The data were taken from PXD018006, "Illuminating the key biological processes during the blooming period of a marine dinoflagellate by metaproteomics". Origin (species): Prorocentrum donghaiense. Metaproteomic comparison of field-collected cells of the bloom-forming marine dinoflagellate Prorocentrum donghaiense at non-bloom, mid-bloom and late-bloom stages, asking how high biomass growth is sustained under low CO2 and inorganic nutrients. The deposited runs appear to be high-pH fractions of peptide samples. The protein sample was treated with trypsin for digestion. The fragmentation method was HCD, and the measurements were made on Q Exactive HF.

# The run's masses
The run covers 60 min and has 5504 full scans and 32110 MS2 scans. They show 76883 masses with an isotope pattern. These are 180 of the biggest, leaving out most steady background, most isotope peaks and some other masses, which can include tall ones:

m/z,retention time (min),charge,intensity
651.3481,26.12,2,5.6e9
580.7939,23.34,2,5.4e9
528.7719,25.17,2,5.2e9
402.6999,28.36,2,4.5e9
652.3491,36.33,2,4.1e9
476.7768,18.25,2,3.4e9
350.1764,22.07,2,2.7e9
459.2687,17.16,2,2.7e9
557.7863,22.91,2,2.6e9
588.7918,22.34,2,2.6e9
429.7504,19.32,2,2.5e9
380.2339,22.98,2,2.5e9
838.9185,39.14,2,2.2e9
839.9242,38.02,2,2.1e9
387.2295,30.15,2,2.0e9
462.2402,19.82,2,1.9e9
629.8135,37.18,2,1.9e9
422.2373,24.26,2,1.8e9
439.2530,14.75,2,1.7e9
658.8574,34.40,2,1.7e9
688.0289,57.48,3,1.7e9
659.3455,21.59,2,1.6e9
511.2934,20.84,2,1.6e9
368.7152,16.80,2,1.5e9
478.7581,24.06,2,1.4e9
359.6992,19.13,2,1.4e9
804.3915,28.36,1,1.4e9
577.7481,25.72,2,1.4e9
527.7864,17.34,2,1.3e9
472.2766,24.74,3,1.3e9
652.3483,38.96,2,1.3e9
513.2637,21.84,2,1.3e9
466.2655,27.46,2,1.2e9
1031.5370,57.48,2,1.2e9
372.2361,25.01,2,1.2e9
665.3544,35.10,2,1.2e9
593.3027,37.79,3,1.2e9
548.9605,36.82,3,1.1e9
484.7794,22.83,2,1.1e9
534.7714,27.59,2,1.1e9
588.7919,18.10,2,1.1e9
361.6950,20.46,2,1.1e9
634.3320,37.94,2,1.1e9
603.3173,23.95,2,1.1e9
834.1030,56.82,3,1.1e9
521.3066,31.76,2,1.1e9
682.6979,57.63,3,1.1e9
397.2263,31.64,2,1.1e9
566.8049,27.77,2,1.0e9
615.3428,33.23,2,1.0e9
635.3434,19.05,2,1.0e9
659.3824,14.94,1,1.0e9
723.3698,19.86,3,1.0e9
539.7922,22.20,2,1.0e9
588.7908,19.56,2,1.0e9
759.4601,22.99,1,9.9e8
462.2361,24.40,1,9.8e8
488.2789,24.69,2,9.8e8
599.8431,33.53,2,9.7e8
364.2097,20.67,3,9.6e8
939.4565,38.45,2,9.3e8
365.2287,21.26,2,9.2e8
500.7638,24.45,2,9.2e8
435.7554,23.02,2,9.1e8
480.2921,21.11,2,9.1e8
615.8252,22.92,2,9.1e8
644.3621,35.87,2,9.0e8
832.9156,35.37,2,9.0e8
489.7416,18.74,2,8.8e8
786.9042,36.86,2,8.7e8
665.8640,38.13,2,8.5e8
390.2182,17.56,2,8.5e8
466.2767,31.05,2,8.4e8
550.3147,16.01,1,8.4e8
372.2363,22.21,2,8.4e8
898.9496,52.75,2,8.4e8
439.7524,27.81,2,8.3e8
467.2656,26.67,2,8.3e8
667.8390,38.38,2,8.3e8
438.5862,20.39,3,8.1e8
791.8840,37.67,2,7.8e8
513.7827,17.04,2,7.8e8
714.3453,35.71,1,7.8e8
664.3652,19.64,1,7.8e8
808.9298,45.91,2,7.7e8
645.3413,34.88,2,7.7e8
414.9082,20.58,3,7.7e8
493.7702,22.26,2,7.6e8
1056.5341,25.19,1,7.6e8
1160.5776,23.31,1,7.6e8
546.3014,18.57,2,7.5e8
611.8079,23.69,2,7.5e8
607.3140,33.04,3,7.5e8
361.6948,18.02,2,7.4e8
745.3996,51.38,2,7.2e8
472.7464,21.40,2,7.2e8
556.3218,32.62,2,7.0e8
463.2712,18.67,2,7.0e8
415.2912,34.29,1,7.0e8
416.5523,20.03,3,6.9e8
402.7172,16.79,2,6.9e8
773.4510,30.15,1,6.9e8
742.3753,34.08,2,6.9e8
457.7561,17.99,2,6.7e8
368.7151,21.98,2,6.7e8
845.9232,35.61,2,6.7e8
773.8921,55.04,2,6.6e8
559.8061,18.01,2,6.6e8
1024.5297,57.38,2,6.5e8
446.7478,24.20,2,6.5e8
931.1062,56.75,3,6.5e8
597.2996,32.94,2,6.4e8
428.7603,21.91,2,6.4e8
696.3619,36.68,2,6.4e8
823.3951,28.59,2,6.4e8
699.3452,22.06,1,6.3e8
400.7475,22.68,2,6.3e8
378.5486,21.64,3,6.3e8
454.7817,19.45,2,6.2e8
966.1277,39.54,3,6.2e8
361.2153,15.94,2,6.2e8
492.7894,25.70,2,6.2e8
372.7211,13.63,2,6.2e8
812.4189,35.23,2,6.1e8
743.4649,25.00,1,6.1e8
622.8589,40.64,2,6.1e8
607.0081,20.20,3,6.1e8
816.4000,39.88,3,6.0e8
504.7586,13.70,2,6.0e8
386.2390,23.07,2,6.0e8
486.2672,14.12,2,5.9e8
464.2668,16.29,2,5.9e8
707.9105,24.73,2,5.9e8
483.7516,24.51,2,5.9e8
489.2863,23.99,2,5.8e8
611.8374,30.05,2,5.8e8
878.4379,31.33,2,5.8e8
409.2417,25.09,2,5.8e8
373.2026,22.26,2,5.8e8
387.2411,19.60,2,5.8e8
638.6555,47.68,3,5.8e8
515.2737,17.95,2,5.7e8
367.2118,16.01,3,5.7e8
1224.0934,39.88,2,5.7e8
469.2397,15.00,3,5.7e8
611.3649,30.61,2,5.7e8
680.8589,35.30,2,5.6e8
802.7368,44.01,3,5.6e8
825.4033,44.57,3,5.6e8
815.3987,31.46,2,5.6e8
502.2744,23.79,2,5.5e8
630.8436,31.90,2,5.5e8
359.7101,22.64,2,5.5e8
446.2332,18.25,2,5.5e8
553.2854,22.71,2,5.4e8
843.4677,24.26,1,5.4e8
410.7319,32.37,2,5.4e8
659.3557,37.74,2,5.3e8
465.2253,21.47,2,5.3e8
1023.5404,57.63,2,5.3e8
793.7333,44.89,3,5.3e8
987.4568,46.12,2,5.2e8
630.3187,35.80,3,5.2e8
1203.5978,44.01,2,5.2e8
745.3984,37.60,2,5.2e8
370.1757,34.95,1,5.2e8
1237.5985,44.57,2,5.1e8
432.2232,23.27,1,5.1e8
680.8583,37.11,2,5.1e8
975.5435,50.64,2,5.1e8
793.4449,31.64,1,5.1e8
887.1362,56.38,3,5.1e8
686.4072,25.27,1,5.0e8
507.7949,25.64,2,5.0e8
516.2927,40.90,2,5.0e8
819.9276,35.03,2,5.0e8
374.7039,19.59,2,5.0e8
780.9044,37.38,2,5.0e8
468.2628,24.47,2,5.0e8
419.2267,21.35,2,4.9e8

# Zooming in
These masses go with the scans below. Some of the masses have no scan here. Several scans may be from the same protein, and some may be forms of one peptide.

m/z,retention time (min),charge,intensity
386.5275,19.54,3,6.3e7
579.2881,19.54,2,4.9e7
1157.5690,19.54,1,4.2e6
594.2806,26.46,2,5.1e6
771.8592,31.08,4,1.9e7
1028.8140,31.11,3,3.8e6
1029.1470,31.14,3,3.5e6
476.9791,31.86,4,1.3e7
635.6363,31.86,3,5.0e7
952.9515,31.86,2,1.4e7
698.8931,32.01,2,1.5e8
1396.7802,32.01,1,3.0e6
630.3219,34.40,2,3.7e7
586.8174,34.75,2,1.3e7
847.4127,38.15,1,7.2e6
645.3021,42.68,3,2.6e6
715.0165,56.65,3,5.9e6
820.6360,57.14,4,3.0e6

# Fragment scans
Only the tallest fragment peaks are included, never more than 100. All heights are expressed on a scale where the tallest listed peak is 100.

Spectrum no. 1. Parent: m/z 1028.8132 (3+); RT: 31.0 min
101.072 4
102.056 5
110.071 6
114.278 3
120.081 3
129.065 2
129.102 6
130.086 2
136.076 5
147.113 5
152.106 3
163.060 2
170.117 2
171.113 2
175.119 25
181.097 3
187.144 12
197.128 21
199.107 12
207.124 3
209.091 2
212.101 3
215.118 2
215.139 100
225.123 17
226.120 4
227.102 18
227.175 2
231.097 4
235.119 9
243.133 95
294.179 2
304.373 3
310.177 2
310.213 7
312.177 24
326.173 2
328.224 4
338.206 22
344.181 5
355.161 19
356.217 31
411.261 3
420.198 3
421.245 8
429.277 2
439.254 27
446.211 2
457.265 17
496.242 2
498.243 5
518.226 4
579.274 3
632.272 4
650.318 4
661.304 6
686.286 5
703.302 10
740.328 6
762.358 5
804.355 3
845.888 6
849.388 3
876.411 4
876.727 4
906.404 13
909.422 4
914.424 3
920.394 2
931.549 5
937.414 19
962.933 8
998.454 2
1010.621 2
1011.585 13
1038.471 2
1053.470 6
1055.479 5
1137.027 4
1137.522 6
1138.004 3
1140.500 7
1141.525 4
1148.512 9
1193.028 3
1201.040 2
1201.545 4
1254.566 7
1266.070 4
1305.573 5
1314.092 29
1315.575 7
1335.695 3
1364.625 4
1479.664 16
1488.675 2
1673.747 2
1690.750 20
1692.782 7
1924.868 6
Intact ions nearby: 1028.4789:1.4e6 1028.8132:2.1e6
Proposed sequence: ELLTPEQYNAPHPNPQNSFGSTYGEHR as its M+1 isotope
Estimated probability: 99%
From: PseI/NeuA/B-like domain-containing protein (PCOR1329_LOCUS67639, A0ABN9WID4, Prorocentrum cordatum)
Fragment ions:
- Q immonium, 101.072
- a1, 102.056
- H immonium, 110.071
- F immonium, 120.081
- Y immonium, 136.076
- internal-TP-CO, 171.113
- y1, 175.119
- internal-TP-H2O, 181.097
- internal-TP, 199.107
- internal-PH-CO, 207.124
- internal-PE-H2O, 209.091
- internal-PN, 212.101
- a2, 215.139
- b2-H2O, 225.123
- internal-PQ, 226.120
- internal-PE, 227.102
- internal-LL, 227.175
- internal-PH, 235.119
- b2, 243.133
- y2, 312.177
- a3, 328.224
- b3-H2O, 338.206
- internal-PEQ, 355.161
- b3, 356.217
- internal-NAPH, 420.198
- b4-H2O, 439.254
- internal-PHPN, 446.211
- b4, 457.265
- y4, 498.243
- y9-H2O^2+, 518.226
- y5, 661.304
- internal-PEQYNA, 703.302
- y13^2+, 740.328
- y6, 762.358
- y15^2+, 845.888
- y7, 849.388
- y8, 906.404
- y16^2+, 914.424
- y17^2+, 962.933
- y18^2+, 998.454
- y9, 1053.470
- y19^2+, 1055.479
- y20^2+, 1137.027
- y20^2+ M+1, 1137.522
- y10, 1140.500
- y21^2+, 1201.040
- y21^2+ M+1, 1201.545
- y11, 1254.566
- y23-NH3^2+, 1305.573
- y23^2+, 1314.092
- y24^2+, 1364.625
- y13, 1479.664
- y15-NH3, 1673.747
- y15, 1690.750
- y17, 1924.868

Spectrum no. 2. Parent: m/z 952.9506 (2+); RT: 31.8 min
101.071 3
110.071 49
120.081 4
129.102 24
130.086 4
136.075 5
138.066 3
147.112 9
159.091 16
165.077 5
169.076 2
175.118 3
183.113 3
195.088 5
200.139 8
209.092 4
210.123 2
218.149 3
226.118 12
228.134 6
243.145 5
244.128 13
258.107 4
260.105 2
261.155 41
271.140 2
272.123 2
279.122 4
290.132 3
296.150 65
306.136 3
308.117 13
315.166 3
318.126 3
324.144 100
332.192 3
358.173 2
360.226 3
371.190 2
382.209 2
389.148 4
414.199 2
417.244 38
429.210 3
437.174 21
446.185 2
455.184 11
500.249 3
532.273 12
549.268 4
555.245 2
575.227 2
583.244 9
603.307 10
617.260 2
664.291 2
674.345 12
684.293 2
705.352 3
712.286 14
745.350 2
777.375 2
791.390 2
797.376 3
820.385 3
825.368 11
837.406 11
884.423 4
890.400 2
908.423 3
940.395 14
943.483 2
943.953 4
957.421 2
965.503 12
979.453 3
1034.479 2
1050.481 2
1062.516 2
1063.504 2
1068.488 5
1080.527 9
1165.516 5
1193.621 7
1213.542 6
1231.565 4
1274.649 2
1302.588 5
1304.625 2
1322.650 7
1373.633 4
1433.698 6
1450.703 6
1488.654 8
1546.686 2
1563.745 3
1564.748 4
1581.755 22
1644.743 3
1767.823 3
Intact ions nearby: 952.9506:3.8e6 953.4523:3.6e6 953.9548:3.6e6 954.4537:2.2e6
Proposed sequence: HWMQEIDKYAADGVNK
Estimated probability: 99%
From: Ras-related protein Rab-1A (PCOR1329_LOCUS84119, A0ABN9YAM9, Prorocentrum cordatum)
Fragment ions:
- Q immonium, 101.071
- H immonium, 110.071
- y1-H2O, 129.102
- y1-NH3, 130.086
- Y immonium, 136.075
- y1, 147.112
- W immonium, 159.091
- y2-H2O, 243.145
- y2-NH3, 244.128
- internal-QE, 258.107
- internal-MQ, 260.105
- y2, 261.155
- internal-GVN, 271.140
- internal-DGV, 272.123
- internal-WM-CO, 290.132
- a2, 296.150
- b2-H2O, 306.136
- internal-WM, 318.126
- b2, 324.144
- y3, 360.226
- internal-QEI, 371.190
- internal-MQE, 389.148
- y4, 417.244
- b3-H2O, 437.174
- internal-WMQ, 446.185
- b3, 455.184
- y5, 532.273
- a4, 555.245
- internal-WMQE, 575.227
- b4, 583.244
- y6, 603.307
- y7, 674.345
- a5, 684.293
- b5, 712.286
- a6, 797.376
- y8-NH3, 820.385
- b6, 825.368
- y8, 837.406
- y15^2+, 884.423
- b7, 940.395
- parent-H2O^2+, 943.953
- y9, 965.503
- b8-H2O, 1050.481
- y10-H2O, 1062.516
- y10-NH3, 1063.504
- b8, 1068.488
- y10, 1080.527
- y11, 1193.621
- b9-H2O, 1213.542
- b9, 1231.565
- b10, 1302.588
- y12, 1322.650
- b11, 1373.633
- y13-NH3, 1433.698
- y13, 1450.703
- b12, 1488.654
- y14-H2O, 1563.745
- y14-H2O M+1, 1564.748
- y14, 1581.755
- b14, 1644.743
- y15, 1767.823

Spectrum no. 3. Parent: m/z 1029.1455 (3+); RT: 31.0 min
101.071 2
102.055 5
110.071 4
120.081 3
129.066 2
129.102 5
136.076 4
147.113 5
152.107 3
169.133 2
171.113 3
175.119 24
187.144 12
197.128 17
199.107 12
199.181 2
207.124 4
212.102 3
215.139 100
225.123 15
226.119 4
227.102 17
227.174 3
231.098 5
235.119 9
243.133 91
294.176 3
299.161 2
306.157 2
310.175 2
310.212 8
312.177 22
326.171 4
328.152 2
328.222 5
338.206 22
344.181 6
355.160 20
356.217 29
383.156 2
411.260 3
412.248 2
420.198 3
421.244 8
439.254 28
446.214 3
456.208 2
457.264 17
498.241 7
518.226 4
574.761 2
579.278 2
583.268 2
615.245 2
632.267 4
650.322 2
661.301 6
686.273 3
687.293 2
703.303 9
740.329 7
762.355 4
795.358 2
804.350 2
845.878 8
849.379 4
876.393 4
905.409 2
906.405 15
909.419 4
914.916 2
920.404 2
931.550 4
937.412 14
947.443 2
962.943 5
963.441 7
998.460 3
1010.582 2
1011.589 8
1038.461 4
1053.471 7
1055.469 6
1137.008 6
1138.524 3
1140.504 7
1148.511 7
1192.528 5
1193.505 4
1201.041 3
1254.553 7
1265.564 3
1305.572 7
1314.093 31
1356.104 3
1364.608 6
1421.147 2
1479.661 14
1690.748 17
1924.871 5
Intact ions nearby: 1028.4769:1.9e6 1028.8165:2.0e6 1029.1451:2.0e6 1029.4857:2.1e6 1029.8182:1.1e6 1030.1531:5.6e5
Proposed sequence: ELLTPEQYNAPHPNPQNSFGSTYGEHR as its M+2 isotope
Estimated probability: 99%
From: PseI/NeuA/B-like domain-containing protein (PCOR1329_LOCUS67639, A0ABN9WID4, Prorocentrum cordatum)
Fragment ions:
- Q immonium, 101.071
- a1, 102.055
- H immonium, 110.071
- F immonium, 120.081
- Y immonium, 136.076
- internal-TP-CO, 171.113
- y1, 175.119
- internal-TP, 199.107
- internal-LL-CO, 199.181
- internal-PH-CO, 207.124
- internal-PN, 212.102
- a2, 215.139
- b2-H2O, 225.123
- internal-PQ, 226.119
- internal-PE, 227.102
- internal-LL, 227.174
- internal-PH, 235.119
- b2, 243.133
- internal-APH, 306.157
- y2, 312.177
- internal-TPE, 328.152
- a3, 328.222
- b3-H2O, 338.206
- internal-PEQ, 355.160
- b3, 356.217
- internal-NAPH, 420.198
- b4-H2O, 439.254
- internal-PHPN, 446.214
- internal-TPEQ, 456.208
- b4, 457.264
- y4, 498.241
- y9-H2O^2+, 518.226
- internal-PEQYN, 632.267
- y5, 661.301
- internal-PEQYNA, 703.303
- y13^2+, 740.329
- y6, 762.355
- y15^2+, 845.878
- y7, 849.379
- y16-H2O^2+, 905.409
- y8, 906.405
- y17^2+, 962.943
- y17^2+ M+1, 963.441
- y18^2+, 998.460
- y9, 1053.471
- y19^2+, 1055.469
- y20^2+, 1137.008
- y10, 1140.504
- y21-NH3^2+, 1192.528
- y21^2+, 1201.041
- y11, 1254.553
- y22^2+, 1265.564
- y23-NH3^2+, 1305.572
- y23^2+, 1314.093
- y24-NH3^2+, 1356.104
- y24^2+, 1364.608
- y25^2+, 1421.147
- y13, 1479.661
- y15, 1690.748
- y17, 1924.871

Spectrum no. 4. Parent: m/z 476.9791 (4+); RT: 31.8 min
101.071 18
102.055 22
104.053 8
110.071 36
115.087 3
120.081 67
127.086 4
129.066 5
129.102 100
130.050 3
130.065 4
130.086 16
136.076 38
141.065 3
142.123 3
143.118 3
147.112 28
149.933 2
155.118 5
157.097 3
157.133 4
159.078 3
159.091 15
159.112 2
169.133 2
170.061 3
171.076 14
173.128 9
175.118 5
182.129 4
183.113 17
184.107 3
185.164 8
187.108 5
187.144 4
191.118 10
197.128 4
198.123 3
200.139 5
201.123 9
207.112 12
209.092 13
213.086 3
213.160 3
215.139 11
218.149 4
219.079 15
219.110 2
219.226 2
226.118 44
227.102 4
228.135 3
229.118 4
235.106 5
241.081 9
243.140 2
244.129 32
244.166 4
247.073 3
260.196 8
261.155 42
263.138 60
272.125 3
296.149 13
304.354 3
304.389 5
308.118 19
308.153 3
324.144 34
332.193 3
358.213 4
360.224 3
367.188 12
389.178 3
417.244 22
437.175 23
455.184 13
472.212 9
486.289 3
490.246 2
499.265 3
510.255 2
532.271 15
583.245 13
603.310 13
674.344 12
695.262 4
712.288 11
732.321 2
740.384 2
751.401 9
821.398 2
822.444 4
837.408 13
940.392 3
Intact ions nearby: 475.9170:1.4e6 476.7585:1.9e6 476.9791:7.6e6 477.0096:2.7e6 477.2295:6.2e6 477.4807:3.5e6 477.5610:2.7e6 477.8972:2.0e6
The same neutral mass as scan 2, at another charge and at about the same time. Recurring here: scan 2's y1, y2, y3, y4, y5, y6, y7 and y8.
Proposed sequence: HWMQEIDKYAADGVNK
Estimated probability: 99%
From: Ras-related protein Rab-1A (PCOR1329_LOCUS84119, A0ABN9YAM9, Prorocentrum cordatum)
Fragment ions:
- Q immonium, 101.071
- E immonium, 102.055
- M immonium, 104.053
- H immonium, 110.071
- y1-H2O, 129.102
- y1-NH3, 130.086
- Y immonium, 136.076
- y1, 147.112
- W immonium, 159.091
- y2-NH3, 244.129
- y2, 261.155
- internal-DGV, 272.125
- a2, 296.149
- b2, 324.144
- y3, 360.224
- y4, 417.244
- b3-H2O, 437.175
- b3, 455.184
- y5, 532.271
- b4, 583.245
- y6, 603.310
- y7, 674.344
- b5-NH3, 695.262
- b5, 712.288
- y8, 837.408
- b7, 940.392

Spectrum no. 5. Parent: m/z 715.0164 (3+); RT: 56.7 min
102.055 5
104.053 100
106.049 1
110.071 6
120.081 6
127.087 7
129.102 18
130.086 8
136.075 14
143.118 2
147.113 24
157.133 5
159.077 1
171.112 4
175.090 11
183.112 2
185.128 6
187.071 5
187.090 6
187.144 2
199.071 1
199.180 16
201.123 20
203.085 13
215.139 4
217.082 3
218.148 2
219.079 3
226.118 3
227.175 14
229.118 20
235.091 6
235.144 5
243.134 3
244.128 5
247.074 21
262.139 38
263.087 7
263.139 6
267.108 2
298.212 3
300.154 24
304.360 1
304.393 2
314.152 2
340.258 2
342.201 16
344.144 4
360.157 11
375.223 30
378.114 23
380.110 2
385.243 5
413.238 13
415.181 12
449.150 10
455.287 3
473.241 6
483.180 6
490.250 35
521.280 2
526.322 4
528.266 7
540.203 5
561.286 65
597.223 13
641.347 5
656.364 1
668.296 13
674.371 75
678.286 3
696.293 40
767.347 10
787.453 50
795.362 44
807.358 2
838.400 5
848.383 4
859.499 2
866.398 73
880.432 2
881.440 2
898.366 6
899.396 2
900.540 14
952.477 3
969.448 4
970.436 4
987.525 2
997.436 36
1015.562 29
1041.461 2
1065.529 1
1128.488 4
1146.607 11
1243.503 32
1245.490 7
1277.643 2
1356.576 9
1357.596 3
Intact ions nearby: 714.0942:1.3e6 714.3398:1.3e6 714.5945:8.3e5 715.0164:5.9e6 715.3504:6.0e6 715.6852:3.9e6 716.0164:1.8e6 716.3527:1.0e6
Proposed sequence: SEEHGGVVAMMDLLIADLDK
Estimated probability: 99%
From: Uncharacterized protein (PCOR1329_LOCUS66988, A0ABN9WG24, Prorocentrum cordatum)
Fragment ions:
- E immonium, 102.055
- M immonium, 104.053
- H immonium, 110.071
- y1-H2O, 129.102
- y1-NH3, 130.086
- internal-VA-CO, 143.118
- y1, 147.113
- internal-IA-CO, 157.133
- internal-AD-CO, 159.077
- internal-VA, 171.112
- internal-AM-CO, 175.090
- internal-IA, 185.128
- internal-AD, 187.071
- b2-H2O, 199.071
- internal-LL-CO, 199.180
- internal-DL-CO, 201.123
- internal-AM, 203.085
- b2, 217.082
- internal-MD-CO, 219.079
- internal-LL, 227.175
- internal-DL, 229.118
- internal-MM-CO, 235.091
- y2-H2O, 244.128
- internal-MD, 247.074
- y2, 262.139
- internal-MM, 263.087
- internal-EH, 267.108
- internal-LIA, 298.212
- internal-IAD, 300.154
- internal-LLI, 340.258
- internal-DLL, 342.201
- internal-DLD, 344.144
- internal-MDL, 360.157
- y3, 375.223
- internal-MMD, 378.114
- internal-LIAD, 413.238
- internal-ADLD, 415.181
- internal-AMMD, 449.150
- internal-DLLI, 455.287
- internal-MDLL, 473.241
- b4, 483.180
- y4, 490.250
- b5, 540.203
- y5, 561.286
- b6, 597.223
- y6-H2O, 656.364
- a7, 668.296
- y6, 674.371
- b7-H2O, 678.286
- b7, 696.293
- y7, 787.453
- b8, 795.362
- a9, 838.400
- b9-H2O, 848.383
- b9, 866.398
- y8, 900.540
- a10, 969.448
- b10, 997.436
- y9, 1015.562
- b11, 1128.488
- y10, 1146.607
- b12, 1243.503
- y11, 1277.643

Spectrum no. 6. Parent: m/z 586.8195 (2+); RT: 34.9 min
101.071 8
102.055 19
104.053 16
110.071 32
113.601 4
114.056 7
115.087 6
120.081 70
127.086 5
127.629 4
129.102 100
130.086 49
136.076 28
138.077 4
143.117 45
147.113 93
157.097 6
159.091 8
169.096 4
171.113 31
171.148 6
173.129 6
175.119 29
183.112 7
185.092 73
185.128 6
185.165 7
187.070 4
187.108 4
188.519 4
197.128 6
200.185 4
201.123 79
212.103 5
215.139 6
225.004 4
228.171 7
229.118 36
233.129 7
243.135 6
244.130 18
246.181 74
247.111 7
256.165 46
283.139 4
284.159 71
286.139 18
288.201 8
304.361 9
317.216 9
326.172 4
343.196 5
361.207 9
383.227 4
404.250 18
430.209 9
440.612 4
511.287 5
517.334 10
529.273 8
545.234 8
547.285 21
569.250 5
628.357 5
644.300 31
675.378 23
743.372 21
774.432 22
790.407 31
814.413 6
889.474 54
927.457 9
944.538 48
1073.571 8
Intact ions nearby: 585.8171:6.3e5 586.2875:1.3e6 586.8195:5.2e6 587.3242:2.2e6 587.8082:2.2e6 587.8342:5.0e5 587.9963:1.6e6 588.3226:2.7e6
Proposed sequence: (ac)-AAVVDKWDVK
Estimated probability: 99%
From: Glutamine amidotransferase type-2 domain-containing protein (PCOR1329_LOCUS81022, A0ABN9XYQ0, Prorocentrum cordatum)
Fragment ions:
- b1, 114.056
- y1-H2O, 129.102
- y1-NH3, 130.086
- internal-AV-CO, 143.117
- y1, 147.113
- a2, 157.097
- W immonium, 159.091
- internal-AV, 171.113
- b2, 185.092
- y2-H2O, 228.171
- internal-DK, 244.130
- y2, 246.181
- a3, 256.165
- b3, 284.159
- y3-H2O, 343.196
- y3, 361.207
- b4, 383.227
- internal-DKW, 430.209
- y4-H2O, 529.273
- internal-DKWD, 545.234
- y4, 547.285
- y5, 675.378
- y6, 790.407
- y7, 889.474
- b8, 927.457

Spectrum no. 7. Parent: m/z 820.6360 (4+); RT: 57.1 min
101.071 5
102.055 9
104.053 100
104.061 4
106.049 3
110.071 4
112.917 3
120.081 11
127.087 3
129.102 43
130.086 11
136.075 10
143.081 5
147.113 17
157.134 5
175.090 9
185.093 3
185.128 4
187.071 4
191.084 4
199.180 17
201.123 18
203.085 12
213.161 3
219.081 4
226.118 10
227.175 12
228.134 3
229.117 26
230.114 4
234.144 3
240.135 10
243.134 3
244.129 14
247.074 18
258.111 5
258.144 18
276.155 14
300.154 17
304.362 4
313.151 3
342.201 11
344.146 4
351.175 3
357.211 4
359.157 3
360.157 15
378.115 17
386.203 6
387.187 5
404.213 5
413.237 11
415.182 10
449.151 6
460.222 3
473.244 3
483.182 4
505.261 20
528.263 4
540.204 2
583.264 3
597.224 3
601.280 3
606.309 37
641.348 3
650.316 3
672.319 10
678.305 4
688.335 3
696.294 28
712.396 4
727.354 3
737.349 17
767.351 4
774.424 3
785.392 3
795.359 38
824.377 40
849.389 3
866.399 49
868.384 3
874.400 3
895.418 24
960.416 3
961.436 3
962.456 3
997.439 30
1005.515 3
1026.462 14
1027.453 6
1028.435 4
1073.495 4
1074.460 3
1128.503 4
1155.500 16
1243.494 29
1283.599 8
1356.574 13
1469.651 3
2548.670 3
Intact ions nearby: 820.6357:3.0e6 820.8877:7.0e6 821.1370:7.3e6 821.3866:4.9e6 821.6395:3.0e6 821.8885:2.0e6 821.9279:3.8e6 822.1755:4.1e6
Compared with scan 5, the neutral mass is about 1136.49 Da heavier. Recurring here: that scan's b5, b6, b7, b8, b9, b10, b12 and y1.
Proposed sequence: SEEHGGVVAMMDLLIADLDKEMASMTTQEK
Estimated probability: 99%
From: Uncharacterized protein (PCOR1329_LOCUS66988, A0ABN9WG24, Prorocentrum cordatum)
Fragment ions:
- Q immonium, 101.071
- E immonium, 102.055
- M immonium, 104.053
- H immonium, 110.071
- y1-H2O, 129.102
- y1-NH3, 130.086
- y1, 147.113
- internal-IA-CO, 157.134
- internal-AM-CO, 175.090
- internal-IA, 185.128
- internal-AD, 187.071
- internal-SM-CO, 191.084
- internal-LL-CO, 199.180
- internal-DL-CO, 201.123
- internal-AM, 203.085
- internal-SM, 219.081
- internal-LL, 227.175
- internal-DL, 229.117
- internal-TQ, 230.114
- y4-H2O^2+, 244.129
- internal-MD, 247.074
- y2-H2O, 258.144
- y2, 276.155
- internal-IAD, 300.154
- internal-DLL, 342.201
- internal-DLD, 344.146
- internal-HGGV, 351.175
- internal-LDK, 357.211
- internal-TQE, 359.157
- internal-MDL, 360.157
- internal-MMD, 378.115
- y3-H2O, 386.203
- y3-NH3, 387.187
- y3, 404.213
- internal-LIAD, 413.237
- internal-ADLD, 415.182
- internal-AMMD, 449.151
- internal-KEMA, 460.222
- internal-MDLL, 473.244
- b4, 483.182
- y4, 505.261
- b5, 540.204
- b6, 597.224
- y5, 606.309
- b7, 696.294
- y6, 737.349
- b8, 795.359
- y7, 824.377
- y15^2+, 849.389
- b9, 866.399
- y8, 895.418
- b10, 997.439
- y9, 1026.462
- y10, 1155.500
- b12, 1243.494
- y11, 1283.599

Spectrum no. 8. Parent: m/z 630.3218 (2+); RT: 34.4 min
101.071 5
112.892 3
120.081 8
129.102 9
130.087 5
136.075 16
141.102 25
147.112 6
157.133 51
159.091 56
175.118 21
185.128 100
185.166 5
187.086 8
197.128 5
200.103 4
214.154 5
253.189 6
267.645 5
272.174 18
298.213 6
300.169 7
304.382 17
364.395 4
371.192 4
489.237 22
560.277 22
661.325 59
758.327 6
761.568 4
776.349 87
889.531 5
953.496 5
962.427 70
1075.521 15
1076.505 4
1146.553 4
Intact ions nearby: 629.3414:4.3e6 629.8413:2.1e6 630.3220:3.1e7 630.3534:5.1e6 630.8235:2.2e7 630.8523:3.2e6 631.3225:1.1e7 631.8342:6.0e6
Proposed sequence: LALWDTAGQER
Estimated probability: 99%
From: a variant or close relative of Ras-related protein Rab-1A (PCOR1329_LOCUS84119, A0ABN9YAM9, Prorocentrum cordatum)
Fragment ions:
- Q immonium, 101.071
- a2, 157.133
- W immonium, 159.091
- y1, 175.118
- b2, 185.128
- internal-LW-CO, 272.174
- b3, 298.213
- internal-LW, 300.169
- y4, 489.237
- y5, 560.277
- y6, 661.325
- y7, 776.349
- y8, 962.427
- y9, 1075.521
- y10, 1146.553

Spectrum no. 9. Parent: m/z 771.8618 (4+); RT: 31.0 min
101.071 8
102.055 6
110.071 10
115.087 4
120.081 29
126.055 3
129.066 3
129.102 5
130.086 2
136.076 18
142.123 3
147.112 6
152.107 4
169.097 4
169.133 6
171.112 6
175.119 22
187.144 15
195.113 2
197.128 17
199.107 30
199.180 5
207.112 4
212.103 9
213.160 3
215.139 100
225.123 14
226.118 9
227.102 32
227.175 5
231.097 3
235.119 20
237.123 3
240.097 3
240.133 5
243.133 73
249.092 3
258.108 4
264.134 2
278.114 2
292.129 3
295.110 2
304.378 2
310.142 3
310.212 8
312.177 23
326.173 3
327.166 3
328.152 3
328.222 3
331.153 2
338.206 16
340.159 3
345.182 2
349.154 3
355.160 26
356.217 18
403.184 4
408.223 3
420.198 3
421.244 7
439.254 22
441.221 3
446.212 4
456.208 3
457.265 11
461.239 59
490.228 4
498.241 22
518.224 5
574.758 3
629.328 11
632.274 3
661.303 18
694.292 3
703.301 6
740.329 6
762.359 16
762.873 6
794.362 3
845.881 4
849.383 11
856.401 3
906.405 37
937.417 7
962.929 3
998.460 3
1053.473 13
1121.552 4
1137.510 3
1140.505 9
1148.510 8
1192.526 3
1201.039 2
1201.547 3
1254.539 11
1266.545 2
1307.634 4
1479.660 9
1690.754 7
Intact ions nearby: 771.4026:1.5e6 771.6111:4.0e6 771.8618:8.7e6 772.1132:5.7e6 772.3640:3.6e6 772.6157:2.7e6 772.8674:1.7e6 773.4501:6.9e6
Proposed sequence: ELLTPEQYNAPHPNPQNSFGSTYGEHR as its M+1 isotope
Estimated probability: 95%
From: PseI/NeuA/B-like domain-containing protein (PCOR1329_LOCUS67639, A0ABN9WID4, Prorocentrum cordatum)
Fragment ions:
- Q immonium, 101.071
- a1, 102.055
- H immonium, 110.071
- F immonium, 120.081
- Y immonium, 136.076
- internal-AP, 169.097
- internal-TP-CO, 171.112
- y1, 175.119
- internal-TP, 199.107
- internal-LL-CO, 199.180
- internal-PN, 212.103
- a2, 215.139
- b2-H2O, 225.123
- internal-PQ, 226.118
- internal-PE, 227.102
- internal-LL, 227.175
- internal-PH, 235.119
- internal-EQ-H2O, 240.097
- b2, 243.133
- internal-EQ, 258.108
- internal-QY-CO, 264.134
- internal-YN, 278.114
- internal-QY, 292.129
- internal-TPE-H2O, 310.142
- y2, 312.177
- internal-TPE, 328.152
- a3, 328.222
- y5^2+, 331.153
- b3-H2O, 338.206
- internal-NPQ, 340.159
- internal-PEQ, 355.160
- b3, 356.217
- internal-NAPH, 420.198
- b4-H2O, 439.254
- y3, 441.221
- internal-PHPN, 446.212
- internal-TPEQ, 456.208
- b4, 457.265
- y4, 498.241
- internal-PEQY, 518.224
- y5, 661.303
- internal-PEQYNA, 703.301
- y13^2+, 740.329
- y6, 762.359
- y15^2+, 845.881
- y7, 849.383
- y8, 906.405
- y17^2+, 962.929
- y18^2+, 998.460
- y9, 1053.473
- y10, 1140.505
- y21-NH3^2+, 1192.526
- y21^2+, 1201.039
- y21^2+ M+1, 1201.547
- y11, 1254.539
- y13, 1479.660
- y15, 1690.754

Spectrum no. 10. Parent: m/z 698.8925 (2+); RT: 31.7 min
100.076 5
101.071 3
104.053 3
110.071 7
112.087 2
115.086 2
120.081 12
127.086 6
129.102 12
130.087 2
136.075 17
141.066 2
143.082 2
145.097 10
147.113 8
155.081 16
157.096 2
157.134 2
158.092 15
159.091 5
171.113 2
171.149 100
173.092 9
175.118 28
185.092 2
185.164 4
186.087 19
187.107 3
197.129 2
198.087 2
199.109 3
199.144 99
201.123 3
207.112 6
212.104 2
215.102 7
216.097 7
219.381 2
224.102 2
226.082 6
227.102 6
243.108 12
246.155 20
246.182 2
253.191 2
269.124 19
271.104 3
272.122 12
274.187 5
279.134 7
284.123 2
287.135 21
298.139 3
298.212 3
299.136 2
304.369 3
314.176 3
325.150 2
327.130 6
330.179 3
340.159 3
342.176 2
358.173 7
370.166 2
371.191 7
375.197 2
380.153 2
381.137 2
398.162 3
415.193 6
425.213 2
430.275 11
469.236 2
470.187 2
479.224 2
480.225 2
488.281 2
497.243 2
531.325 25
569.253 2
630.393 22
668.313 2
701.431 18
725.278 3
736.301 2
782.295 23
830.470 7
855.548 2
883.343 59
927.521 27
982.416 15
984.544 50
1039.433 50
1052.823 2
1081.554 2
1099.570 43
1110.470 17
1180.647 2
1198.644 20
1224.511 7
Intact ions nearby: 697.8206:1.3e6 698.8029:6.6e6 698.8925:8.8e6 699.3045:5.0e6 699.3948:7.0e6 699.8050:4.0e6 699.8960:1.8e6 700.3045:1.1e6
Proposed sequence: VVVDGPEAVTGVVR
Estimated probability: 99%
From: Large ribosomal subunit protein eL14 domain-containing protein (PCOR1329_LOCUS17984, A0ABN9R989, Prorocentrum cordatum)
Fragment ions:
- R-NH3 immonium, 112.087
- internal-GP-CO, 127.086
- internal-GV-CO, 129.102
- internal-GP, 155.081
- internal-GV, 157.096
- y1-NH3, 158.092
- internal-AV, 171.113
- a2, 171.149
- y1, 175.118
- internal-VD-CO, 187.107
- internal-PE-CO, 199.109
- b2, 199.144
- internal-VT, 201.123
- internal-VD, 215.102
- internal-PE, 227.102
- internal-VDG, 272.122
- y2, 274.187
- internal-GPE, 284.123
- internal-PEA, 298.139
- b3, 298.212
- internal-VVDG, 371.191
- y4, 430.275
- y5, 531.325
- y6, 630.393
- y7, 701.431
- y8, 830.470
- y9, 927.521
- y10, 984.544
- y11-H2O, 1081.554
- y11, 1099.570
- y12, 1198.644

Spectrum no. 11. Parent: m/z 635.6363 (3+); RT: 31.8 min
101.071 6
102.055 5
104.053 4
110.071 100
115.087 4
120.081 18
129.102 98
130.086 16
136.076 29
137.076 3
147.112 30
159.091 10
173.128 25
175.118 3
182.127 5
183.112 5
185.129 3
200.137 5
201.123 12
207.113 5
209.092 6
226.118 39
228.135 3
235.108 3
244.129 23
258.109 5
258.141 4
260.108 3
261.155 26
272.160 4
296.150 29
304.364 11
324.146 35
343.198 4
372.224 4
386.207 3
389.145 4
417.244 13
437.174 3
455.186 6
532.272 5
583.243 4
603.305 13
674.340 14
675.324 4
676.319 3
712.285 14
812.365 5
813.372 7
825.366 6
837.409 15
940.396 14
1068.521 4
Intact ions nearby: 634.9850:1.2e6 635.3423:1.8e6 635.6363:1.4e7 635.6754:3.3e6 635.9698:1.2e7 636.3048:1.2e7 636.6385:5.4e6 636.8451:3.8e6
Same neutral mass as scan 4, at another charge and at about the same time. Recurring here: scan 4's b7, y1, y2, y4, y5, y6, y7 and y8.
Proposed sequence: HWMQEIDKYAADGVNK
Estimated probability: 99%
From: Ras-related protein Rab-1A (PCOR1329_LOCUS84119, A0ABN9YAM9, Prorocentrum cordatum)
Fragment ions:
- Q immonium, 101.071
- E immonium, 102.055
- M immonium, 104.053
- H immonium, 110.071
- y1-H2O, 129.102
- y1-NH3, 130.086
- Y immonium, 136.076
- y1, 147.112
- W immonium, 159.091
- internal-YA-CO, 207.113
- internal-YA, 235.108
- y2-NH3, 244.129
- internal-QE, 258.109
- y2, 261.155
- a2, 296.150
- b2, 324.146
- y3-NH3, 343.198
- internal-MQE, 389.145
- y4, 417.244
- b3-H2O, 437.174
- b3, 455.186
- y5, 532.272
- b4, 583.243
- y6, 603.305
- y7, 674.340
- b5, 712.285
- b6, 825.366
- y8, 837.409
- b7, 940.396

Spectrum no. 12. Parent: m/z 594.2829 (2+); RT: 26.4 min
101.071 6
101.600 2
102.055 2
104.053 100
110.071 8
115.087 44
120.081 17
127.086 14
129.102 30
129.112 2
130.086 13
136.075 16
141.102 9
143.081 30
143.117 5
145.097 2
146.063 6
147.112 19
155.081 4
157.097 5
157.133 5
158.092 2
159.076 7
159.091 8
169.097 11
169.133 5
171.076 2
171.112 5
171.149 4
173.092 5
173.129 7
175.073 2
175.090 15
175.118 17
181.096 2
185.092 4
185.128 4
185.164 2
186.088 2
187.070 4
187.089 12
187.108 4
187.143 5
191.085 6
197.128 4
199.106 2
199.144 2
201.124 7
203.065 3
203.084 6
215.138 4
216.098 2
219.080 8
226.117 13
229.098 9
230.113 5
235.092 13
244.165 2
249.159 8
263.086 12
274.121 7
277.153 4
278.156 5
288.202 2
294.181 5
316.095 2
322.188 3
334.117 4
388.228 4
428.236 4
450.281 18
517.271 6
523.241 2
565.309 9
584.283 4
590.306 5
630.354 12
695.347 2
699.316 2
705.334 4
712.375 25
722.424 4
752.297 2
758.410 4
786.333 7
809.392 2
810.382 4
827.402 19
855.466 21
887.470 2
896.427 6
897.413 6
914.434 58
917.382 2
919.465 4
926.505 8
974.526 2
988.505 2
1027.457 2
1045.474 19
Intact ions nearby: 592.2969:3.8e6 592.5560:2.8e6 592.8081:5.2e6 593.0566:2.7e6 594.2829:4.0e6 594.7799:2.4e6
Proposed sequence: AAMSDFDRFK
Estimated probability: 90%
From: Large ribosomal subunit protein eL14 domain-containing protein (PCOR1329_LOCUS17984, A0ABN9R989, Prorocentrum cordatum)
Fragment ions:
- M immonium, 104.053
- a2, 115.087
- F immonium, 120.081
- y1-H2O, 129.102
- R immonium, 129.112
- y1-NH3, 130.086
- b2, 143.081
- y1, 147.112
- internal-AM-CO, 175.090
- internal-MS-CO, 191.085
- internal-SD, 203.065
- internal-AM, 203.084
- internal-MS, 219.080
- b3, 274.121
- y2-NH3, 277.153
- y2, 294.181
- y3, 450.281
- y8^2+, 523.241
- y4, 565.309
- y5-NH3, 695.347
- y5, 712.375
- y6-H2O, 809.392
- y6-NH3, 810.382
- y6, 827.402
- y7-H2O, 896.427
- y7-NH3, 897.413
- y7, 914.434
- y8-H2O, 1027.457
- y8, 1045.474

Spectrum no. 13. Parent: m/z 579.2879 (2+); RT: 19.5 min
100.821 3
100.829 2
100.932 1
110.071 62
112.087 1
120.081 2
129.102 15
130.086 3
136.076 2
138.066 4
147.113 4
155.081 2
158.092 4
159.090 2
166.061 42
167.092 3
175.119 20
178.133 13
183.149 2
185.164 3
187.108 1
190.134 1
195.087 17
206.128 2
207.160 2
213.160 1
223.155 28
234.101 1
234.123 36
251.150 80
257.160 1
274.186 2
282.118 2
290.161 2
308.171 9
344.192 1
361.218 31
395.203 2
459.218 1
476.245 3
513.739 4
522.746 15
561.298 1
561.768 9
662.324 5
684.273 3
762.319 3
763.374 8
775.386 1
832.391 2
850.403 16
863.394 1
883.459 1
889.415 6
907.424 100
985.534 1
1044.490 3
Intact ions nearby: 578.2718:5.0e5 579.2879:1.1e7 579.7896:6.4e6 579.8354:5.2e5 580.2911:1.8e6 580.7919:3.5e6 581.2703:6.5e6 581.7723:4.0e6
Proposed sequence: LHGSTWDSVR
Estimated probability: 99%
From: Poly [ADP-ribose] polymerase (PCOR1329_LOCUS13593, A0ABN9QNU3, Prorocentrum cordatum)
Fragment ions:
- H immonium, 110.071
- R-NH3 immonium, 112.087
- y1-NH3, 158.092
- W immonium, 159.090
- internal-HG-CO, 167.092
- y1, 175.119
- internal-SV, 187.108
- internal-HG, 195.087
- a2, 223.155
- b2, 251.150
- y2-NH3, 257.160
- y2, 274.186
- internal-HGS, 282.118
- b3-H2O, 290.161
- b3, 308.171
- y3-NH3, 344.192
- y3, 361.218
- b4, 395.203
- y4-NH3, 459.218
- y4, 476.245
- y9-H2O^2+, 513.739
- y9^2+, 522.746
- y5, 662.324
- y6, 763.374
- y7-H2O, 832.391
- y7, 850.403
- y8-H2O, 889.415
- y8, 907.424
- y9, 1044.490

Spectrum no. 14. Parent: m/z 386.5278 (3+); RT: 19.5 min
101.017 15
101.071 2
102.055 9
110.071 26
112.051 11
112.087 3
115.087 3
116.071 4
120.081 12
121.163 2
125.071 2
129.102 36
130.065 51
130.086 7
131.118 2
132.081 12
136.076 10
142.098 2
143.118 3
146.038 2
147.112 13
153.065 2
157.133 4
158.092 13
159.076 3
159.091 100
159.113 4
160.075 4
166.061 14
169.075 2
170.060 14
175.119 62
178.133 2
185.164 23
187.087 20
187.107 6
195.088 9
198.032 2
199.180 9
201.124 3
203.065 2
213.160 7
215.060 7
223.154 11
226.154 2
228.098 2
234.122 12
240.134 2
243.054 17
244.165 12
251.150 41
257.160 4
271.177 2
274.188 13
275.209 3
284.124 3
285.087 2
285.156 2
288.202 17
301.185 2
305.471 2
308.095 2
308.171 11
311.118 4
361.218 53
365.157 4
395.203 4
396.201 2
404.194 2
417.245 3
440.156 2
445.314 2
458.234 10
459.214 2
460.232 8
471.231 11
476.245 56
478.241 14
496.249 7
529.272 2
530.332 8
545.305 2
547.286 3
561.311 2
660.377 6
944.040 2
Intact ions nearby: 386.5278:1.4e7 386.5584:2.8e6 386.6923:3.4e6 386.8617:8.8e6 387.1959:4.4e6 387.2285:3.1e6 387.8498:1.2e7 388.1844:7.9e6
Same neutral mass as scan 13, at another charge and at about the same time. The peaks in common include scan 13's b2, b3, b4, y1, y2, y3 and y4.
Proposed sequence: LHGSTWDSVR
Estimated probability: 99%
From: Poly [ADP-ribose] polymerase (PCOR1329_LOCUS13593, A0ABN9QNU3, Prorocentrum cordatum)
Fragment ions:
- H immonium, 110.071
- R-NH3 immonium, 112.087
- y1-NH3, 158.092
- W immonium, 159.091
- internal-SV-CO, 159.113
- y1, 175.119
- internal-SV, 187.107
- internal-HG, 195.088
- internal-DS, 203.065
- a2, 223.154
- b2, 251.150
- y2-NH3, 257.160
- y2, 274.188
- b3, 308.171
- y3, 361.218
- b4, 395.203
- y4-H2O, 458.234
- y4-NH3, 459.214
- y4, 476.245
- b5-H2O, 478.241
- b5, 496.249

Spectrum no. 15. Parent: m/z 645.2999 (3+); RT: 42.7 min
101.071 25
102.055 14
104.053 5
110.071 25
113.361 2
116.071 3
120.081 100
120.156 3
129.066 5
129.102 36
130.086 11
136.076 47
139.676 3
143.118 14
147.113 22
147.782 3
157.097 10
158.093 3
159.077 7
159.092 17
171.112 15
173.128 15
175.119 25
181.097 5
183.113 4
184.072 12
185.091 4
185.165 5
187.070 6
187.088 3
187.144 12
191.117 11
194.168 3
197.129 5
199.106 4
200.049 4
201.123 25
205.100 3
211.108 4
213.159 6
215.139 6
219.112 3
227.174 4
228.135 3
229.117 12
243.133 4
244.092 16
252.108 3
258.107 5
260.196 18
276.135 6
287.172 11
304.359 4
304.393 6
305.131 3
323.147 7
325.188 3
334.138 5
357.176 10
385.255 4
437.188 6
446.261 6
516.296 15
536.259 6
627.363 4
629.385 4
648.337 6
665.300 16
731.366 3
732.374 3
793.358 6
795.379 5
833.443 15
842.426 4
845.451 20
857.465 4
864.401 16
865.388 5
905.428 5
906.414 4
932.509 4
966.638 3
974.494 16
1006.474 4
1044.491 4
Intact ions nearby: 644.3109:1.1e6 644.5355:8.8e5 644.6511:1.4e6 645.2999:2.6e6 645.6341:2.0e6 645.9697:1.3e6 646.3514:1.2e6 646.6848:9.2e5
Proposed sequence: NAHNVEQAFQM(ox)MAGEIK
Estimated probability: 95%
From: Ras-related protein Rab-1A (PCOR1329_LOCUS84119, A0ABN9YAM9, Prorocentrum cordatum)
Fragment ions:
- Q immonium, 101.071
- E immonium, 102.055
- M immonium, 104.053
- H immonium, 110.071
- F immonium, 120.081
- y1-H2O, 129.102
- y1-NH3, 130.086
- y1, 147.113
- a2, 158.093
- internal-AGE, 258.107
- y2, 260.196
- b3-H2O, 305.131
- b3, 323.147
- internal-VEQ, 357.176
- b4, 437.188
- y4, 446.261
- b5, 536.259
- y6, 648.337
- b6, 665.300
- b7, 793.358
- y7, 795.379
- b8, 864.401
- y8-H2O, 905.428
- y8-NH3, 906.414

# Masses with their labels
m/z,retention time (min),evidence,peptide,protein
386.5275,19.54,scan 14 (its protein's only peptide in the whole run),LHGSTWDSVR,Poly [ADP-ribose] polymerase (A0ABN9QNU3) (rests on one peptide)
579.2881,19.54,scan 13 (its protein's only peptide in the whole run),LHGSTWDSVR,Poly [ADP-ribose] polymerase (A0ABN9QNU3) (rests on one peptide)
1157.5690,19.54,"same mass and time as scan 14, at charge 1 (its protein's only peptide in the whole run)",LHGSTWDSVR,Poly [ADP-ribose] polymerase (A0ABN9QNU3) (rests on one peptide)
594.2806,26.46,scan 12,AAMSDFDRFK,Large ribosomal subunit protein eL14 domain-containing protein (A0ABN9R989)
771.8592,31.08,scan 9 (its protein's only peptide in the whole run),ELLTPEQYNAPHPNPQNSFGSTYGEHR as its M+1 isotope,PseI/NeuA/B-like domain-containing protein (A0ABN9WID4) (rests on one peptide)
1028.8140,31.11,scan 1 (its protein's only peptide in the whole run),ELLTPEQYNAPHPNPQNSFGSTYGEHR as its M+1 isotope,PseI/NeuA/B-like domain-containing protein (A0ABN9WID4) (rests on one peptide)
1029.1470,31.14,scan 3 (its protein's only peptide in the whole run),ELLTPEQYNAPHPNPQNSFGSTYGEHR as its M+2 isotope,PseI/NeuA/B-like domain-containing protein (A0ABN9WID4) (rests on one peptide)
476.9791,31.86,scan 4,HWMQEIDKYAADGVNK,Ras-related protein Rab-1A (A0ABN9YAM9)
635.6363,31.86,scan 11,HWMQEIDKYAADGVNK,Ras-related protein Rab-1A (A0ABN9YAM9)
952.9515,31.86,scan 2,HWMQEIDKYAADGVNK,Ras-related protein Rab-1A (A0ABN9YAM9)
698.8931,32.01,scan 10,VVVDGPEAVTGVVR,Large ribosomal subunit protein eL14 domain-containing protein (A0ABN9R989)
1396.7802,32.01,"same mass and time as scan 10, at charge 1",VVVDGPEAVTGVVR,Large ribosomal subunit protein eL14 domain-containing protein (A0ABN9R989)
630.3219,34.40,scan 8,LALWDTAGQER,a variant or close relative of Ras-related protein Rab-1A (A0ABN9YAM9)
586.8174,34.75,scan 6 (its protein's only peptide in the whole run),(ac)-AAVVDKWDVK,Glutamine amidotransferase type-2 domain-containing protein (A0ABN9XYQ0) (rests on one peptide)
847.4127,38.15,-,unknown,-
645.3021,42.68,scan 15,NAHNVEQAFQM(ox)MAGEIK,Ras-related protein Rab-1A (A0ABN9YAM9)
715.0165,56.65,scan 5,SEEHGGVVAMMDLLIADLDK,Uncharacterized protein (A0ABN9WG24)
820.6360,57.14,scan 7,SEEHGGVVAMMDLLIADLDKEMASMTTQEK,Uncharacterized protein (A0ABN9WG24)

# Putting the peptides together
- Scans 2, 4, 8, 11 and 15: 3 peptides of Ras-related protein Rab-1A (PCOR1329_LOCUS84119, A0ABN9YAM9, Prorocentrum cordatum) or of its close relatives.
- Scans 5 and 7: 2 peptides of Uncharacterized protein (PCOR1329_LOCUS66988, A0ABN9WG24, Prorocentrum cordatum). These scans cover residues 222-251 of its 367 residues.
- Scans 10 and 12: 2 peptides of Large ribosomal subunit protein eL14 domain-containing protein (PCOR1329_LOCUS17984, A0ABN9R989, Prorocentrum cordatum). These scans cover residues 82-95 and 150-159 of its 189 residues.